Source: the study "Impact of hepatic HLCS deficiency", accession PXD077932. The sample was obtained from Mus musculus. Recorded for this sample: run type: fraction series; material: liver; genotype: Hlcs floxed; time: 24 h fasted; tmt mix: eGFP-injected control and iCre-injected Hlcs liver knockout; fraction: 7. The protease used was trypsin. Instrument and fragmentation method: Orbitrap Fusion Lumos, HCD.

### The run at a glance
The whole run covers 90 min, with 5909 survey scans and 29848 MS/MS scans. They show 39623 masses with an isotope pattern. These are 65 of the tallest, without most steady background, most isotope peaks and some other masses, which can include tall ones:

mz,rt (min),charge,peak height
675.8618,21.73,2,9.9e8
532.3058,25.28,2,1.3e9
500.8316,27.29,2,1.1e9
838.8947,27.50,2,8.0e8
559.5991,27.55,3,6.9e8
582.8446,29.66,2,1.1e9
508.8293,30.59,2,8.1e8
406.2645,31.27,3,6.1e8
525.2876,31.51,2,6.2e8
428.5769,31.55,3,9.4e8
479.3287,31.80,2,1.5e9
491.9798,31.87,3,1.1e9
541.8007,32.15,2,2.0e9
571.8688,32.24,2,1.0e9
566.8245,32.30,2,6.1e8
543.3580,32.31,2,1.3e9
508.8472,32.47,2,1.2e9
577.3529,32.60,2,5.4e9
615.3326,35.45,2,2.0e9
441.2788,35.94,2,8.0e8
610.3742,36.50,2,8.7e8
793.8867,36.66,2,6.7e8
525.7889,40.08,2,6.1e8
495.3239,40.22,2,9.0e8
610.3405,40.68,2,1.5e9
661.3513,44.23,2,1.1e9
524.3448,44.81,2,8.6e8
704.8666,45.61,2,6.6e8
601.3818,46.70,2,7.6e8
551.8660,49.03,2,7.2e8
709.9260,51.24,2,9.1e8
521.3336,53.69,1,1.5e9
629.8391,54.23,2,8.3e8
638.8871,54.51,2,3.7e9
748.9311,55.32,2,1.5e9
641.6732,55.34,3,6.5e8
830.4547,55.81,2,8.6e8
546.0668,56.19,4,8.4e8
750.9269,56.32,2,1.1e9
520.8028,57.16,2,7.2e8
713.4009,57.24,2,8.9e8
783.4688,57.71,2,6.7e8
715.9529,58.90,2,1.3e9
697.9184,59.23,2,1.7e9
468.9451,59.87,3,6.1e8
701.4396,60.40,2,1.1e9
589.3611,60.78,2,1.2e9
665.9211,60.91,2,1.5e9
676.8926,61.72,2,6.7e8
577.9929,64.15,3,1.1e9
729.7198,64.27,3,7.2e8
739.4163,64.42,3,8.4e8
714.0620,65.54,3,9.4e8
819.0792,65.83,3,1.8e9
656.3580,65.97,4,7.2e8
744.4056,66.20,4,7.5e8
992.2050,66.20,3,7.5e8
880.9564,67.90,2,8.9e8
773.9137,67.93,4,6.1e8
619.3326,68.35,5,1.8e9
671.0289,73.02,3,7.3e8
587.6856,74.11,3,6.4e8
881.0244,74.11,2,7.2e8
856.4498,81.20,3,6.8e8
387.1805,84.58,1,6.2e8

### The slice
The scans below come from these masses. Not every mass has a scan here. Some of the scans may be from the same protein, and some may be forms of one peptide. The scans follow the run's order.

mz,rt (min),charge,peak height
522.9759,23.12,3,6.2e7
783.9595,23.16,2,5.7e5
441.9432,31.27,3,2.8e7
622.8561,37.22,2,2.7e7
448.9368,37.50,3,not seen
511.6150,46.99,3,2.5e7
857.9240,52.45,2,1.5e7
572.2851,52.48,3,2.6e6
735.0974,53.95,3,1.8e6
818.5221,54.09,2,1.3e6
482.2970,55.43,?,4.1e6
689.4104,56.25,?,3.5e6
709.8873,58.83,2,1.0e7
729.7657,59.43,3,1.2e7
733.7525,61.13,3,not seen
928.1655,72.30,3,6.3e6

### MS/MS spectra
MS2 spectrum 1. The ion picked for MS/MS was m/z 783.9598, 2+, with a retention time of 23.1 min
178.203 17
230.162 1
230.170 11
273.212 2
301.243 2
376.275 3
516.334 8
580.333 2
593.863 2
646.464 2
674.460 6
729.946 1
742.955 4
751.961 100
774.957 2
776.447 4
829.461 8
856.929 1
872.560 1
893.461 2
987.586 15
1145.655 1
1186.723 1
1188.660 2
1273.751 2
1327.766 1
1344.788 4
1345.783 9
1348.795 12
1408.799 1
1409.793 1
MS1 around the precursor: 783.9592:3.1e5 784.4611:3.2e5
Peak identities:
* 376.275 = y1 +K[TMT6plex]
* 580.333 = y3 +GM[Oxidation]
* 893.461 = y6 +PTD
* 674.460 = b2 +[TMT6plex]-SK[TMT6plex]
* 872.560 = b4 +PT
* 987.586 = b5 +D
* 516.334 = y3-CH4SO
* 829.461 = y6-CH4SO
* 1186.723 = y7-CH4SO
* 646.464 = a2
* 751.961 = precursor-CH4SO++
* 774.957 = precursor-H2O++
* 230.170 = whole tag
Hits:
- [TMT6plex]-SK[TMT6plex]PTDGM[Oxidation]K[TMT6plex], probability 0.90
Source protein: Kynurenine--oxoglutarate transaminase 3 (Kyat3, Q71RI9)

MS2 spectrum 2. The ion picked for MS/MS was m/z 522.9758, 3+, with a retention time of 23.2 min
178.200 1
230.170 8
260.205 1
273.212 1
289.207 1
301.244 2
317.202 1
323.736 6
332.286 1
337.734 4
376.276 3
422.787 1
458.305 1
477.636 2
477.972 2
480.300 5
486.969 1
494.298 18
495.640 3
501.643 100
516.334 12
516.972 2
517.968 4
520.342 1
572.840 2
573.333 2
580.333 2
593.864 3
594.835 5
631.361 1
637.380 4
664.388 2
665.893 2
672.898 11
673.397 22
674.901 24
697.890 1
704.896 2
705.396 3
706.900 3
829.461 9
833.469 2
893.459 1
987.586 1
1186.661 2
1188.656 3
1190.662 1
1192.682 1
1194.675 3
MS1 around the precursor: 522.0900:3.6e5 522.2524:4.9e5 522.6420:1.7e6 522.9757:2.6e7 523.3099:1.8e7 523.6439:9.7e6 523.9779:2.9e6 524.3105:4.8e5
Same neutral mass as scan 1, in a different charge state and at about the same time. Recurring here: that scan's b5, y1, y3 and y6.
Peak identities:
* 376.276 = y1 +K[TMT6plex]
* 580.333 = y3 +GM[Oxidation]
* 893.459 = y6 +PTD
* 317.202 = b1 +[TMT6plex]-S
* 337.734 = b2++ +K[TMT6plex]
* 987.586 = b5 +PTD
* 494.298 = b5++
* 516.334 = y3-CH4SO
* 631.361 = y4-CH4SO
* 829.461 = y6-CH4SO
* 289.207 = a1
* 501.643 = precursor-CH4SO+++
* 516.972 = precursor-H2O+++
* 230.170 = whole tag
Hits:
- [TMT6plex]-SK[TMT6plex]PTDGM[Oxidation]K[TMT6plex], probability 0.90
Source protein: Kynurenine--oxoglutarate transaminase 3 (Kyat3, Q71RI9)

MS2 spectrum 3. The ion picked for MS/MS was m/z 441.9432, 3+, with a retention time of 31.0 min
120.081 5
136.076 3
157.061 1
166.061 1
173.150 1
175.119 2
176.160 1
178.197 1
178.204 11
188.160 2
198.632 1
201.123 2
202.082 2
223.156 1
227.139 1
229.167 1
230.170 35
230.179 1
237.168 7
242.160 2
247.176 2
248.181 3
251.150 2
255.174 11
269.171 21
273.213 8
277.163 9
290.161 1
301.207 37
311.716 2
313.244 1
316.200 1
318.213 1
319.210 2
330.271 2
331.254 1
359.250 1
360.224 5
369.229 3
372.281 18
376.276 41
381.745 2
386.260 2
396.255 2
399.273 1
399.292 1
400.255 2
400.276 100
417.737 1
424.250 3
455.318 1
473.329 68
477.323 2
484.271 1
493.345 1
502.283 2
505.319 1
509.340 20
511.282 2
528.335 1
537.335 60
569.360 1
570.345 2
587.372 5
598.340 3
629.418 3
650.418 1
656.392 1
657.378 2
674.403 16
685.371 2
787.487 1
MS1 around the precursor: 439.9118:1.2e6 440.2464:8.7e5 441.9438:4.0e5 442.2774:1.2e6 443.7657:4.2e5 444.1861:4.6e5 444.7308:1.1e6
Peak identities:
* 376.276 = y1 +K[TMT6plex]
* 473.329 = y2 +P
* 237.168 = y2++
* 587.372 = y3 +N
* 674.403 = y4 +S
* 787.487 = y5 +I
* 301.207 = b1 +[TMT6plex]-A
* 400.276 = b2 +V
* 537.335 = b3 +H
* 269.171 = b3++
* 650.418 = b4 +I
* 369.229 = b5++ +S
* 359.250 = y1-NH3
* 455.318 = y2-H2O
* 569.360 = y3-H2O
* 570.345 = y3-NH3
* 656.392 = y4-H2O
* 657.378 = y4-NH3
* 360.224 = b5-H2O++
* 417.737 = b6-NH3++
* 273.213 = a1
* 372.281 = a2
* 509.340 = a3
* 201.123 = int IS
* 202.082 = int SN
* 223.156 = int HI-CO
* 251.150 = int HI
* 230.170 = whole tag
Hits:
- [TMT6plex]-AVHISNPK[TMT6plex], probability 0.99
Source protein: Phenylalanine--tRNA ligase beta subunit (Farsb, Q9WUA2)

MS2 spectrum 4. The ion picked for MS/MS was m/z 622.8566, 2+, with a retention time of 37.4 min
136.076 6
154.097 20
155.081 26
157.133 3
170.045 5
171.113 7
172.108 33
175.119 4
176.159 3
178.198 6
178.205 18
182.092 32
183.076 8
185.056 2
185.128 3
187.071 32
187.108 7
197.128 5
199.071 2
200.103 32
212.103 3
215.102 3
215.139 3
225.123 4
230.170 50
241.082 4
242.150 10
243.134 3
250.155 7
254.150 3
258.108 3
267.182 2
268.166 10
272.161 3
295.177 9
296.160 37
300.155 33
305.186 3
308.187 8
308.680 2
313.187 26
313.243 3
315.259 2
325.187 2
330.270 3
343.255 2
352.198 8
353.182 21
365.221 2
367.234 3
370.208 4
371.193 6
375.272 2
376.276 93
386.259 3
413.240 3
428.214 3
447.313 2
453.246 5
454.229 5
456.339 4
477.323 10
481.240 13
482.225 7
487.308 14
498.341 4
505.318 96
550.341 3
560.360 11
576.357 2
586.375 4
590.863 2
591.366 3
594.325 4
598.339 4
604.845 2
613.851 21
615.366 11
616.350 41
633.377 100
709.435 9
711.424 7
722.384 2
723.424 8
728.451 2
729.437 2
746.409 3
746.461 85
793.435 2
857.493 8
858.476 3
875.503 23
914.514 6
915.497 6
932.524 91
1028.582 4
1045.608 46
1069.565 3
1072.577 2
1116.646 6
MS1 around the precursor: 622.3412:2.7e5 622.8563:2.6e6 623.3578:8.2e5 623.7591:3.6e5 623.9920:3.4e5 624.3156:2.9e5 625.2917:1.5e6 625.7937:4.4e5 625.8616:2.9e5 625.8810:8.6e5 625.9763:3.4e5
Peak identities:
* 376.276 = y1 +K[TMT6plex]
* 505.318 = y2 +E
* 633.377 = y3 +Q
* 746.461 = y4 +L
* 875.503 = y5 +E
* 932.524 = y6 +G
* 1045.608 = y7 +L
* 1116.646 = y8 +A
* 200.103 = b2 +QA
* 313.187 = b3 +L
* 370.208 = b4 +G
* 487.308 = y2-H2O
* 615.366 = y3-H2O
* 616.350 = y3-NH3
* 728.451 = y4-H2O
* 729.437 = y4-NH3
* 365.221 = y4-NH3++
* 857.493 = y5-H2O
* 858.476 = y5-NH3
* 914.514 = y6-H2O
* 915.497 = y6-NH3
* 1028.582 = y7-NH3
* 182.092 = b2-H2O
* 183.076 = b2-NH3
* 295.177 = b3-H2O
* 296.160 = b3-NH3
* 352.198 = b4-H2O
* 353.182 = b4-NH3
* 481.240 = b5-H2O
* 482.225 = b5-NH3
* 594.325 = b6-H2O
* 722.384 = b7-H2O
* 172.108 = a2
* 613.851 = precursor-H2O++
* 157.133 = int AL-CO
* 171.113 = int LG
* 185.128 = int AL
* 187.071 = int GE
* 215.139 = int EL-CO
* 225.123 = int EL-H2O
* 242.150 = int LQ
* 243.134 = int EL
* 258.108 = int QE
* 300.155 = int LGE
* 371.193 = int ELQ
* 413.240 = int LGEL
* 428.214 = int GELQ
* 230.170 = whole tag
Hits:
- QALGELQEK[TMT6plex], probability 0.99
Source protein: FAD synthase (Flad1, Q8R123)

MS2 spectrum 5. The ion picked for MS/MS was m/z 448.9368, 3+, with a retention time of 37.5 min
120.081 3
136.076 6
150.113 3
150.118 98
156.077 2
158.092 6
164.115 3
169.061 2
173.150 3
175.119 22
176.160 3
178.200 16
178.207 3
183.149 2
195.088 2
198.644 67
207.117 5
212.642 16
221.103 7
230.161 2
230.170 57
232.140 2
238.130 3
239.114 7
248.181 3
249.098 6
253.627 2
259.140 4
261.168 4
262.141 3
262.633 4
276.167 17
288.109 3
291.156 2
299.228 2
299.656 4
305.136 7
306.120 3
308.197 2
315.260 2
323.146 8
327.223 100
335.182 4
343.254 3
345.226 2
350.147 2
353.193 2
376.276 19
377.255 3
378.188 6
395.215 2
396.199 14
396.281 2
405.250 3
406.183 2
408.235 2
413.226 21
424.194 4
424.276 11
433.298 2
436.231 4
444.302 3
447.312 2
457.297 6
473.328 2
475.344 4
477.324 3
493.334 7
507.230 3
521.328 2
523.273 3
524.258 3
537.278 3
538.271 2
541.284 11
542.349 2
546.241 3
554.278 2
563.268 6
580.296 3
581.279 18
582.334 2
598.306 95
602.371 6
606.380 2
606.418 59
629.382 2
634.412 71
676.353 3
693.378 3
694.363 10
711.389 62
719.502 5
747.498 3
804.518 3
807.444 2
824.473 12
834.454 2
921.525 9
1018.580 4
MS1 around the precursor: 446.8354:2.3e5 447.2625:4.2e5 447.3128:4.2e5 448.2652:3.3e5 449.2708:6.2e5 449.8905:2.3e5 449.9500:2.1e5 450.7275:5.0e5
Peak identities:
* 175.119 = y1 +R
* 276.167 = y2 +T
* 413.226 = y3 +H
* 207.117 = y3++
* 541.284 = y4 +Q
* 598.306 = y5 +G
* 299.656 = y5++
* 711.389 = y6 +L
* 824.473 = y7 +L
* 921.525 = y8 +P
* 1018.580 = y9 +P
* 327.223 = b1 +[TMT6plex]-P
* 424.276 = b2 +P
* 521.328 = b3 +P
* 634.412 = b4 +L
* 747.498 = b5 +L
* 804.518 = b6 +G
* 158.092 = y1-NH3
* 259.140 = y2-NH3
* 395.215 = y3-H2O
* 396.199 = y3-NH3
* 523.273 = y4-H2O
* 524.258 = y4-NH3
* 262.141 = y4-H2O++
* 262.633 = y4-NH3++
* 580.296 = y5-H2O
* 581.279 = y5-NH3
* 693.378 = y6-H2O
* 694.363 = y6-NH3
* 807.444 = y7-NH3
* 299.228 = a1
* 396.281 = a2
* 493.334 = a3
* 606.418 = a4
* 719.502 = a5
* 221.103 = int HT-H2O
* 239.114 = int HT
* 308.197 = int PPL
* 323.146 = int GQH
* 424.194 = int GQHT
* 436.231 = int LGQH
* 230.170 = whole tag
Hits:
- [TMT6plex]-PPPLLGQHTR, probability 0.99
Source protein: Succinyl-CoA:glutarate CoA-transferase (Sugct, Q7TNE1)

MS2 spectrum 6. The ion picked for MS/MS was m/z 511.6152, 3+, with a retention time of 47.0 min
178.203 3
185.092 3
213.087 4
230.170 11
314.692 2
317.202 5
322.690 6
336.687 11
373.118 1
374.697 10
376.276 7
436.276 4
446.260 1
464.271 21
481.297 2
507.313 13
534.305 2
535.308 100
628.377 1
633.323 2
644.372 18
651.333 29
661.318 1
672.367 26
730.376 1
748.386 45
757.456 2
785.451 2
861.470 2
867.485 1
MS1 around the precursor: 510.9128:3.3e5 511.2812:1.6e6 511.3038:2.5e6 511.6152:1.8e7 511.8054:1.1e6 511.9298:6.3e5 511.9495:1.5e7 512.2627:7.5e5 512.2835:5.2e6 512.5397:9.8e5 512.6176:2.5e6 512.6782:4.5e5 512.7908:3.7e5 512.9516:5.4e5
Peak identities: -
Hits: no peptide assigned

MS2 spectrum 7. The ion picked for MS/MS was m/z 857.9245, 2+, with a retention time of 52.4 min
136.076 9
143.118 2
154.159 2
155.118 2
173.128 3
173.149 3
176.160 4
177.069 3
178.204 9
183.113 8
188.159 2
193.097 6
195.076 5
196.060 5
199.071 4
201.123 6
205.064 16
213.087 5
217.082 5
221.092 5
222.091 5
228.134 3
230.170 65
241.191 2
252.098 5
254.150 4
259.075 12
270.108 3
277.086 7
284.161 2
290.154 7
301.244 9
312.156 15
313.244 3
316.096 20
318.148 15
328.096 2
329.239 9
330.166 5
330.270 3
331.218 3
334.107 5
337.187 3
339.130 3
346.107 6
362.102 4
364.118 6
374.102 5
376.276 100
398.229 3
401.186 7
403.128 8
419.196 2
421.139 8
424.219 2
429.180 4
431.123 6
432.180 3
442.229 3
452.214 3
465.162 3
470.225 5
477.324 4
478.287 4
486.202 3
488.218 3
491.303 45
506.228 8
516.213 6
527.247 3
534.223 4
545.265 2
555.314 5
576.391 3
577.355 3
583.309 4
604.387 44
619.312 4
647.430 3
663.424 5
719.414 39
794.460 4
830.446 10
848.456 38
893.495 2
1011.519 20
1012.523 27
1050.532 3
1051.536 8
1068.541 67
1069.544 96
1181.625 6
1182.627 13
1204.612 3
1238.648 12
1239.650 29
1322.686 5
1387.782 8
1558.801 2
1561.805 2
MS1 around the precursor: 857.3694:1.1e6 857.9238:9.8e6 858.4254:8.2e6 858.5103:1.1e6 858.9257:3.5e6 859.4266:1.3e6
Peak identities:
* 376.276 = y1 +K[TMT6plex]
* 491.303 = y2 +D
* 604.387 = y3 +I
* 719.414 = y4 +D
* 848.456 = y5 +E
* 1011.519 = y6 +Y
* 1068.541 = y7 +G
* 1181.625 = y8 +L
* 1238.648 = y9 +G
* 201.123 = b2 +LS
* 330.166 = b3 +E
* 534.223 = b5 +M[Oxidation]G
* 830.446 = y5-H2O
* 1050.532 = y7-H2O
* 183.113 = b2-H2O
* 312.156 = b3-H2O
* 470.225 = b5-CH4SO
* 516.213 = b5-H2O
* 583.309 = b6-CH4SO
* 173.128 = a2
* 506.228 = a5
* 177.069 = int M[Oxidation]G-CO
* 193.097 = int GY-CO
* 199.071 = int SE-H2O
* 205.064 = int M[Oxidation]G
* 217.082 = int SE
* 221.092 = int GY
* 228.134 = int GLG
* 259.075 = int EM[Oxidation]-H2O
* 277.086 = int EM[Oxidation]
* 316.096 = int EM[Oxidation]G-H2O
* 318.148 = int M[Oxidation]GL
* 334.107 = int EM[Oxidation]G
* 346.107 = int SEM[Oxidation]-H2O
* 364.118 = int SEM[Oxidation]
* 421.139 = int SEM[Oxidation]G
* 465.162 = int GYED
* 136.076 = imm(Y)
* 230.170 = whole tag
Hits:
- LSEM[Oxidation]GLGYEDIDK[TMT6plex], probability 0.99
Source protein: Succinyl-CoA:glutarate CoA-transferase (Sugct, Q7TNE1)

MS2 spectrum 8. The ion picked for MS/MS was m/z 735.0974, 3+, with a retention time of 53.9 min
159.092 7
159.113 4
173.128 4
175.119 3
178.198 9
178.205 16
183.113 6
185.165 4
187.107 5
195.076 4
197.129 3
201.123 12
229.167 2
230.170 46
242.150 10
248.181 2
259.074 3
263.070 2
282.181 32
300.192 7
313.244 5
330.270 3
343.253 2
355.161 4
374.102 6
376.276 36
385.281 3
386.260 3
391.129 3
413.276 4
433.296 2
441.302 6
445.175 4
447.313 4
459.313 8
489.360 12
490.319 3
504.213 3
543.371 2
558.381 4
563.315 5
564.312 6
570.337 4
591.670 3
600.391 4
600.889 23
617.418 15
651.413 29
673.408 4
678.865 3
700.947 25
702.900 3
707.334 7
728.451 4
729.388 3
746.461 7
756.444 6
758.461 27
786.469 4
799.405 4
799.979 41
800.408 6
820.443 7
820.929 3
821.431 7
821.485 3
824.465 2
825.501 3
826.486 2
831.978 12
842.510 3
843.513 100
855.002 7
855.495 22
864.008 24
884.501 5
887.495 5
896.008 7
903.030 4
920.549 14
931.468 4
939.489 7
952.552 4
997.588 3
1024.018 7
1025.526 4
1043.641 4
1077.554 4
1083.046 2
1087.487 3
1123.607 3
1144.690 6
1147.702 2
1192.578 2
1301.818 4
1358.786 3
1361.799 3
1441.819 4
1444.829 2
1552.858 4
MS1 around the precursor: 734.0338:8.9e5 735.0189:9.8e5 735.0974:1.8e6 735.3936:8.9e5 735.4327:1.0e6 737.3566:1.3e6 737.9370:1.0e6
Peak identities:
* 376.276 = y1 +K[TMT6plex]
* 489.360 = y2 +I
* 617.418 = y3 +Q
* 746.461 = y4 +E
* 843.513 = y5 +P
* 600.889 = y6++ +K[TMT6plex]
* 1301.818 = y7 +T
* 651.413 = y7++
* 700.947 = y8++ +V
* 758.461 = y9++ +D
* 831.978 = y10++ +M[Oxidation]
* 896.008 = y11++ +Q
* 952.552 = y12++ +L
* 201.123 = b2 +LS
* 300.192 = b3 +V
* 413.276 = b4 +L
* 600.391 = y3-NH3
* 728.451 = y4-H2O
* 825.501 = y5-H2O
* 826.486 = y5-NH3
* 799.979 = y10-CH4SO++
* 864.008 = y11-CH4SO++
* 887.495 = y11-NH3++
* 920.549 = y12-CH4SO++
* 183.113 = b2-H2O
* 282.181 = b3-H2O
* 173.128 = a2
* 385.281 = a4
* 159.113 = int SV-CO
* 187.107 = int SV
* 242.150 = int LQ
* 263.070 = int M[Oxidation]D
* 355.161 = int PEQ
* 391.129 = int QM[Oxidation]D
* 441.302 = int TK[TMT6plex]-H2O
* 459.313 = int TK[TMT6plex]
* 504.213 = int LQM[Oxidation]D
* 558.381 = int VTK[TMT6plex]
* 673.408 = int DVTK[TMT6plex]
* 230.170 = whole tag
Hits:
- LSVLQM[Oxidation]DVTK[TMT6plex]PEQIK[TMT6plex], probability 0.99
Source protein: Estradiol 17-beta-dehydrogenase 2 (Hsd17b2, P51658)

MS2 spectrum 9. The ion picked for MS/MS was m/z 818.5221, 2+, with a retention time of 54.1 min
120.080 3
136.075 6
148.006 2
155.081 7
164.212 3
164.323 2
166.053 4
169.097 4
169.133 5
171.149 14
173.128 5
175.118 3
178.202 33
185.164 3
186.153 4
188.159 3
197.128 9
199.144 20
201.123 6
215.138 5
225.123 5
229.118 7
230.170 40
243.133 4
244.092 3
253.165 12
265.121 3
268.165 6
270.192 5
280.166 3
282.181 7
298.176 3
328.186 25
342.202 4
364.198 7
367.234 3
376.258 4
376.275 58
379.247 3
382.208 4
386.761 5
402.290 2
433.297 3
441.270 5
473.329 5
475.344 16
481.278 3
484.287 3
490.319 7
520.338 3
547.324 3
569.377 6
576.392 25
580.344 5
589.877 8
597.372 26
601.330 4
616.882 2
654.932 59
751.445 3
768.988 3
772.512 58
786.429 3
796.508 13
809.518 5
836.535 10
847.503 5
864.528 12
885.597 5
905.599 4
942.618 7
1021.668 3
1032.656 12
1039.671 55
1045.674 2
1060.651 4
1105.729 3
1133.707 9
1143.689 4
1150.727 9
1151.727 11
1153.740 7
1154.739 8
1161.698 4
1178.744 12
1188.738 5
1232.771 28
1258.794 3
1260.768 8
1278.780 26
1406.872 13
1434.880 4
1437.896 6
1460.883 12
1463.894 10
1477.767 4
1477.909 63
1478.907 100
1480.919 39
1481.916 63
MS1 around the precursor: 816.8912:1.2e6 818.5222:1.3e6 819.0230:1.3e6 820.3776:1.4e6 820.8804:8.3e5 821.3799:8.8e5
Peak identities:
* 376.275 = y1 +K[TMT6plex]
* 475.344 = y2 +V
* 576.392 = y3 +T
* 772.512 = y5 +PV
* 885.597 = y6 +L
* 942.618 = y7 +G
* 1039.671 = y8 +P
* 520.338 = y8++
* 654.932 = y10++ +IR
* 1437.896 = y11 +E
* 768.988 = y12++ +V
* 199.144 = b2 +VV
* 328.186 = b3 +E
* 441.270 = b4 +I
* 597.372 = b5 +R
* 751.445 = b7 +PG
* 864.528 = b8 +L
* 1060.651 = b10 +PV
* 1161.698 = b11 +T
* 1260.768 = b12 +V
* 1021.668 = y8-H2O
* 1178.744 = y9-NH3
* 589.877 = y9-NH3++
* 580.344 = b5-NH3
* 847.503 = b8-NH3
* 1143.689 = b11-H2O
* 171.149 = a2
* 569.377 = a5
* 836.535 = a8
* 1032.656 = a10
* 1133.707 = a11
* 1232.771 = a12
* 809.518 = precursor-H2O++
* 268.165 = int PGL
* 280.166 = int PVT-H2O
* 298.176 = int PVT
* 342.202 = int VEI
* 367.234 = int GLPV
* 230.170 = whole tag
Hits:
- VVEIRPGLPVTVK[TMT6plex], probability 0.99
Source protein: Peroxisomal sarcosine oxidase (Pipox, Q9D826)

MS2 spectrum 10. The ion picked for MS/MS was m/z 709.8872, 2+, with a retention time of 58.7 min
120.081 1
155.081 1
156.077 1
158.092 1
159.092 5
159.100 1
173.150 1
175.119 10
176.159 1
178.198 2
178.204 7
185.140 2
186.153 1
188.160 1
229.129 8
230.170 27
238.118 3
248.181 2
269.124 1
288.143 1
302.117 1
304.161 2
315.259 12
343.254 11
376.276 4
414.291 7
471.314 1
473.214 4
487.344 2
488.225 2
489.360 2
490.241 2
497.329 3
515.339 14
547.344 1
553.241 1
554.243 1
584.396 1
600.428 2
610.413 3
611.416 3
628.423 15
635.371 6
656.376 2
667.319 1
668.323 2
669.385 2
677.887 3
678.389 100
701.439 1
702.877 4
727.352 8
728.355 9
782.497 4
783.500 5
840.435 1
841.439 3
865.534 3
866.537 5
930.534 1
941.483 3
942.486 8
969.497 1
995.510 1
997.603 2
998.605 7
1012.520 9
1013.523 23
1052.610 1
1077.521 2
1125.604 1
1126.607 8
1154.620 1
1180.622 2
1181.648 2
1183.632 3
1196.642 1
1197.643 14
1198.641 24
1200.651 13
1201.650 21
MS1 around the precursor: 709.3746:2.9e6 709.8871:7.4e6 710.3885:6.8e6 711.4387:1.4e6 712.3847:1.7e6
Peak identities:
* 175.119 = y1 +R
* 304.161 = y2 +E
* 490.241 = y3 +W
* 343.254 = b1 +[TMT6plex]-I
* 414.291 = b2 +A
* 515.339 = b3 +T
* 628.423 = b4 +L
* 782.497 = b6 +PG
* 158.092 = y1-NH3
* 473.214 = y3-NH3
* 727.352 = y6-CH4SO
* 840.435 = y7-CH4SO
* 941.483 = y8-CH4SO
* 1012.520 = y9-CH4SO
* 497.329 = b3-H2O
* 610.413 = b4-H2O
* 865.534 = b7-CH4SO
* 315.259 = a1
* 487.344 = a3
* 600.428 = a4
* 677.887 = precursor-CH4SO++
* 302.117 = int PGM[Oxidation]
* 159.092 = imm(W)
* 230.170 = whole tag
Hits:
- [TMT6plex]-IATLPGM[Oxidation]WER, probability 0.99
Source protein: Kynurenine--oxoglutarate transaminase 3 (Kyat3, Q71RI9)

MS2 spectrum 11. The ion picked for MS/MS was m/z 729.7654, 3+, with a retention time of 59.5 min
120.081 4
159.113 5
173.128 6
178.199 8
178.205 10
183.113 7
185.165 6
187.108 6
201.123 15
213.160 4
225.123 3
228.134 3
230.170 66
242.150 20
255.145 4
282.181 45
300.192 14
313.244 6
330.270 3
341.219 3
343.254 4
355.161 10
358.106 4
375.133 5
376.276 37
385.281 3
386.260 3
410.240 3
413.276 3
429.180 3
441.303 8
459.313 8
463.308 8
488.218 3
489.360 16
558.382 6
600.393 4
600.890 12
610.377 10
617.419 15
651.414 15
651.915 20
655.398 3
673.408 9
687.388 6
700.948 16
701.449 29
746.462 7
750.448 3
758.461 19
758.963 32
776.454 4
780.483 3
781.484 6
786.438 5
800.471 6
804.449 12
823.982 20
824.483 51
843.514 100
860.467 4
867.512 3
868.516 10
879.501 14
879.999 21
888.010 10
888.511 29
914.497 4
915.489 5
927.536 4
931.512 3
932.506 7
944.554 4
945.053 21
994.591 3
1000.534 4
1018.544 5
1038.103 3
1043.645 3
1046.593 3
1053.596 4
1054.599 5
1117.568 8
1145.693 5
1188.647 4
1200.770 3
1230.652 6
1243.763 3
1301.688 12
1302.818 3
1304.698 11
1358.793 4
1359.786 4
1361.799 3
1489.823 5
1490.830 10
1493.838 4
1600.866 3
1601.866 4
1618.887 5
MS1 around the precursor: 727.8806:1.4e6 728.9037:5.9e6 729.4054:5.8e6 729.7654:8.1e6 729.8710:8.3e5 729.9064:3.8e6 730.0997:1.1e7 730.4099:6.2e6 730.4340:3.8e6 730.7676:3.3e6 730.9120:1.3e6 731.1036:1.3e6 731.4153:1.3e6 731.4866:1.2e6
Against scan 8, the neutral mass is about 16.00 Da lighter. Recurring here: scan 8's y2, y3, y4, y5, y6++, y7++, y8++ and y9++. Moved by the same mass, divided by the ion's charge: that scan's y10++ to 823.982, y11++ to 888.010, y12++ to 944.554.
Peak identities:
* 376.276 = y1 +K[TMT6plex]
* 489.360 = y2 +I
* 617.419 = y3 +Q
* 746.462 = y4 +E
* 843.514 = y5 +P
* 1200.770 = y6 +K[TMT6plex]
* 600.890 = y6++
* 651.414 = y7++ +T
* 700.948 = y8++ +V
* 758.461 = y9++ +D
* 823.982 = y10++ +M
* 888.010 = y11++ +Q
* 944.554 = y12++ +L
* 201.123 = b2 +LS
* 300.192 = b3 +V
* 413.276 = b4 +L
* 600.393 = y3-NH3
* 879.501 = y11-NH3++
* 183.113 = b2-H2O
* 282.181 = b3-H2O
* 173.128 = a2
* 385.281 = a4
* 341.219 = int VLQ
* 355.161 = int PEQ
* 375.133 = int QMD
* 488.218 = int LQMD
* 558.382 = int VTK[TMT6plex]
* 673.408 = int DVTK[TMT6plex]
* 230.170 = whole tag
* 651.915 = y7++ iso1
* 758.963 = y9++ iso1
* 879.999 = y11-NH3++ iso1
Hits:
- LSVLQMDVTK[TMT6plex]PEQIK[TMT6plex], probability 0.99
Source protein: Estradiol 17-beta-dehydrogenase 2 (Hsd17b2, P51658)

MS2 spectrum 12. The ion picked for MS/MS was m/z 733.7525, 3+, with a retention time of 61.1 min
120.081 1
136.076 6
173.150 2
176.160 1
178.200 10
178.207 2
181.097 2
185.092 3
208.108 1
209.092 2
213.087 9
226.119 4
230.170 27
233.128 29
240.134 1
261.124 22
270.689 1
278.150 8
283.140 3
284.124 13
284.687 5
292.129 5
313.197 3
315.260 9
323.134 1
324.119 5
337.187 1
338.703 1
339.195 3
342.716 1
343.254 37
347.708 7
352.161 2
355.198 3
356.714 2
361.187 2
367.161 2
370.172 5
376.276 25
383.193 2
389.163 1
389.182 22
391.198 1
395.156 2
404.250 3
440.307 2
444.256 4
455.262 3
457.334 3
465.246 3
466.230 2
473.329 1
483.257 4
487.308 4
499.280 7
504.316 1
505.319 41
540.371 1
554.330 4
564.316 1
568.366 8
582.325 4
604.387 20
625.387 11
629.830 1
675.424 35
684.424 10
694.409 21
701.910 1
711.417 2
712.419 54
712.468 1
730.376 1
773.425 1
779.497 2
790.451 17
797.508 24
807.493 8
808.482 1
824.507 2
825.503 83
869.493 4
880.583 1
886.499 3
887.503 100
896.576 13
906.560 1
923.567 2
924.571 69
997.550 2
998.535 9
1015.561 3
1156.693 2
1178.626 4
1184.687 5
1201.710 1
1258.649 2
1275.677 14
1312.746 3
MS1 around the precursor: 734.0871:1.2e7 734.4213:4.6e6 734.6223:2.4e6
Peak identities:
* 376.276 = y1 +K[TMT6plex]
* 505.319 = y2 +E
* 604.387 = y3 +V
* 675.424 = y4 +A
* 790.451 = y5 +D
* 887.503 = y6 +P
* 444.256 = y6++
* 1015.561 = y7 +Q
* 1178.626 = y8 +Y
* 1275.677 = y9 +P
* 343.254 = b1 +[TMT6plex]-L
* 440.307 = b2 +P
* 568.366 = b3 +Q
* 625.387 = b4 +G
* 712.419 = b5 +S
* 825.503 = b6 +L
* 924.571 = b7 +V
* 1184.687 = b9 +PY
* 1312.746 = b10 +Q
* 487.308 = y2-H2O
* 773.425 = y5-NH3
* 869.493 = y6-H2O
* 997.550 = y7-H2O
* 998.535 = y7-NH3
* 499.280 = y7-H2O++
* 1258.649 = y9-NH3
* 629.830 = y9-NH3++
* 694.409 = b5-H2O
* 807.493 = b6-H2O
* 808.482 = b6-NH3
* 906.560 = b7-H2O
* 315.260 = a1
* 540.371 = a3
* 684.424 = a5
* 797.508 = a6
* 896.576 = a7
* 1156.693 = a9
* 185.092 = int PD-CO
* 213.087 = int PD
* 226.119 = int PQ
* 233.128 = int PY-CO
* 261.124 = int PY
* 283.140 = int PQG
* 284.124 = int PDA
* 292.129 = int YQ
* 370.172 = int PQGS
* 383.193 = int PDAV
* 389.182 = int PYQ
* 483.257 = int PQGSL
* 582.325 = int PQGSLV
* 136.076 = imm(Y)
* 230.170 = whole tag
Hits:
- [TMT6plex]-LPQGSLVPYQPDAVEK[TMT6plex], probability 0.99
Source protein: FAD synthase (Flad1, Q8R123)

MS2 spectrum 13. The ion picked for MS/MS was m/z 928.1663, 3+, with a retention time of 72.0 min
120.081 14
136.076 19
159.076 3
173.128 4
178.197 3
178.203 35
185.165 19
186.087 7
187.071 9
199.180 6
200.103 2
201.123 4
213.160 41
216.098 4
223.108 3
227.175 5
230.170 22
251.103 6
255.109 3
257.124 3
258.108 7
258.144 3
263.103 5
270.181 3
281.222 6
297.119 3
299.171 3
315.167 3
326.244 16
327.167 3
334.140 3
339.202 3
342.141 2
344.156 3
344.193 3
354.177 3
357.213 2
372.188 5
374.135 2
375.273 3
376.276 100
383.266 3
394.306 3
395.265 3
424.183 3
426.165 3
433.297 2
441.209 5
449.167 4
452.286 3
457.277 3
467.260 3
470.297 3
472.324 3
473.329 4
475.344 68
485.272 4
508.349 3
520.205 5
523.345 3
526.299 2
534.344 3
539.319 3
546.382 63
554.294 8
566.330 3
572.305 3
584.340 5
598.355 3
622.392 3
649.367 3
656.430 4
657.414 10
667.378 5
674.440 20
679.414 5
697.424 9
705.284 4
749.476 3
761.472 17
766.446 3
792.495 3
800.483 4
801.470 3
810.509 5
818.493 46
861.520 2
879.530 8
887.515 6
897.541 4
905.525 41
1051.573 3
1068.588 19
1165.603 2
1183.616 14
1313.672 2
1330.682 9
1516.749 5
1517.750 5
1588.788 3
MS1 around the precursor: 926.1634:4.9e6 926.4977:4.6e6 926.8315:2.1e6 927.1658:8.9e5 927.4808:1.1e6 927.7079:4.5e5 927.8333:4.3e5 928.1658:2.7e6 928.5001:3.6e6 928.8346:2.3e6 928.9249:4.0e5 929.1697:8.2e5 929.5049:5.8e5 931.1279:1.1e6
Peak identities: -
Hits: none found

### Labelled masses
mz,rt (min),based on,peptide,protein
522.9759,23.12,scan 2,[TMT6plex]-SK[TMT6plex]PTDGM[Oxidation]K[TMT6plex],Kyat3
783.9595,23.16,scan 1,[TMT6plex]-SK[TMT6plex]PTDGM[Oxidation]K[TMT6plex],Kyat3
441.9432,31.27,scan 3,[TMT6plex]-AVHISNPK[TMT6plex],Farsb
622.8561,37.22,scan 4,QALGELQEK[TMT6plex],Flad1
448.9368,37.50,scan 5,[TMT6plex]-PPPLLGQHTR,Sugct
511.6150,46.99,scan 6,unassigned,-
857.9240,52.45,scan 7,LSEM[Oxidation]GLGYEDIDK[TMT6plex],Sugct
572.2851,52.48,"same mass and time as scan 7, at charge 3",LSEM[Oxidation]GLGYEDIDK[TMT6plex],Sugct
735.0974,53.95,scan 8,LSVLQM[Oxidation]DVTK[TMT6plex]PEQIK[TMT6plex],Hsd17b2
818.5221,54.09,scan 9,VVEIRPGLPVTVK[TMT6plex],Pipox
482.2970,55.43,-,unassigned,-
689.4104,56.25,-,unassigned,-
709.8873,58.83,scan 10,[TMT6plex]-IATLPGM[Oxidation]WER,Kyat3
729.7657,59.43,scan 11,LSVLQMDVTK[TMT6plex]PEQIK[TMT6plex],Hsd17b2
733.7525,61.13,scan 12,[TMT6plex]-LPQGSLVPYQPDAVEK[TMT6plex],Flad1
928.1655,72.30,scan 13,unassigned,-

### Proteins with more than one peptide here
- Scans 1, 2 and 10: 2 peptides of Kynurenine--oxoglutarate transaminase 3 (Kyat3, Q71RI9). These scans cover residues 181-188 and 263-272 of its 455 residues.
- Scans 4 and 12: 2 peptides of FAD synthase (Flad1, Q8R123). These scans cover residues 251-266 and 374-382 of its 492 residues.
- Scans 5 and 7: 2 peptides of Succinyl-CoA:glutarate CoA-transferase (Sugct, Q7TNE1). These scans cover residues 136-148 and 398-407 of its 436 residues.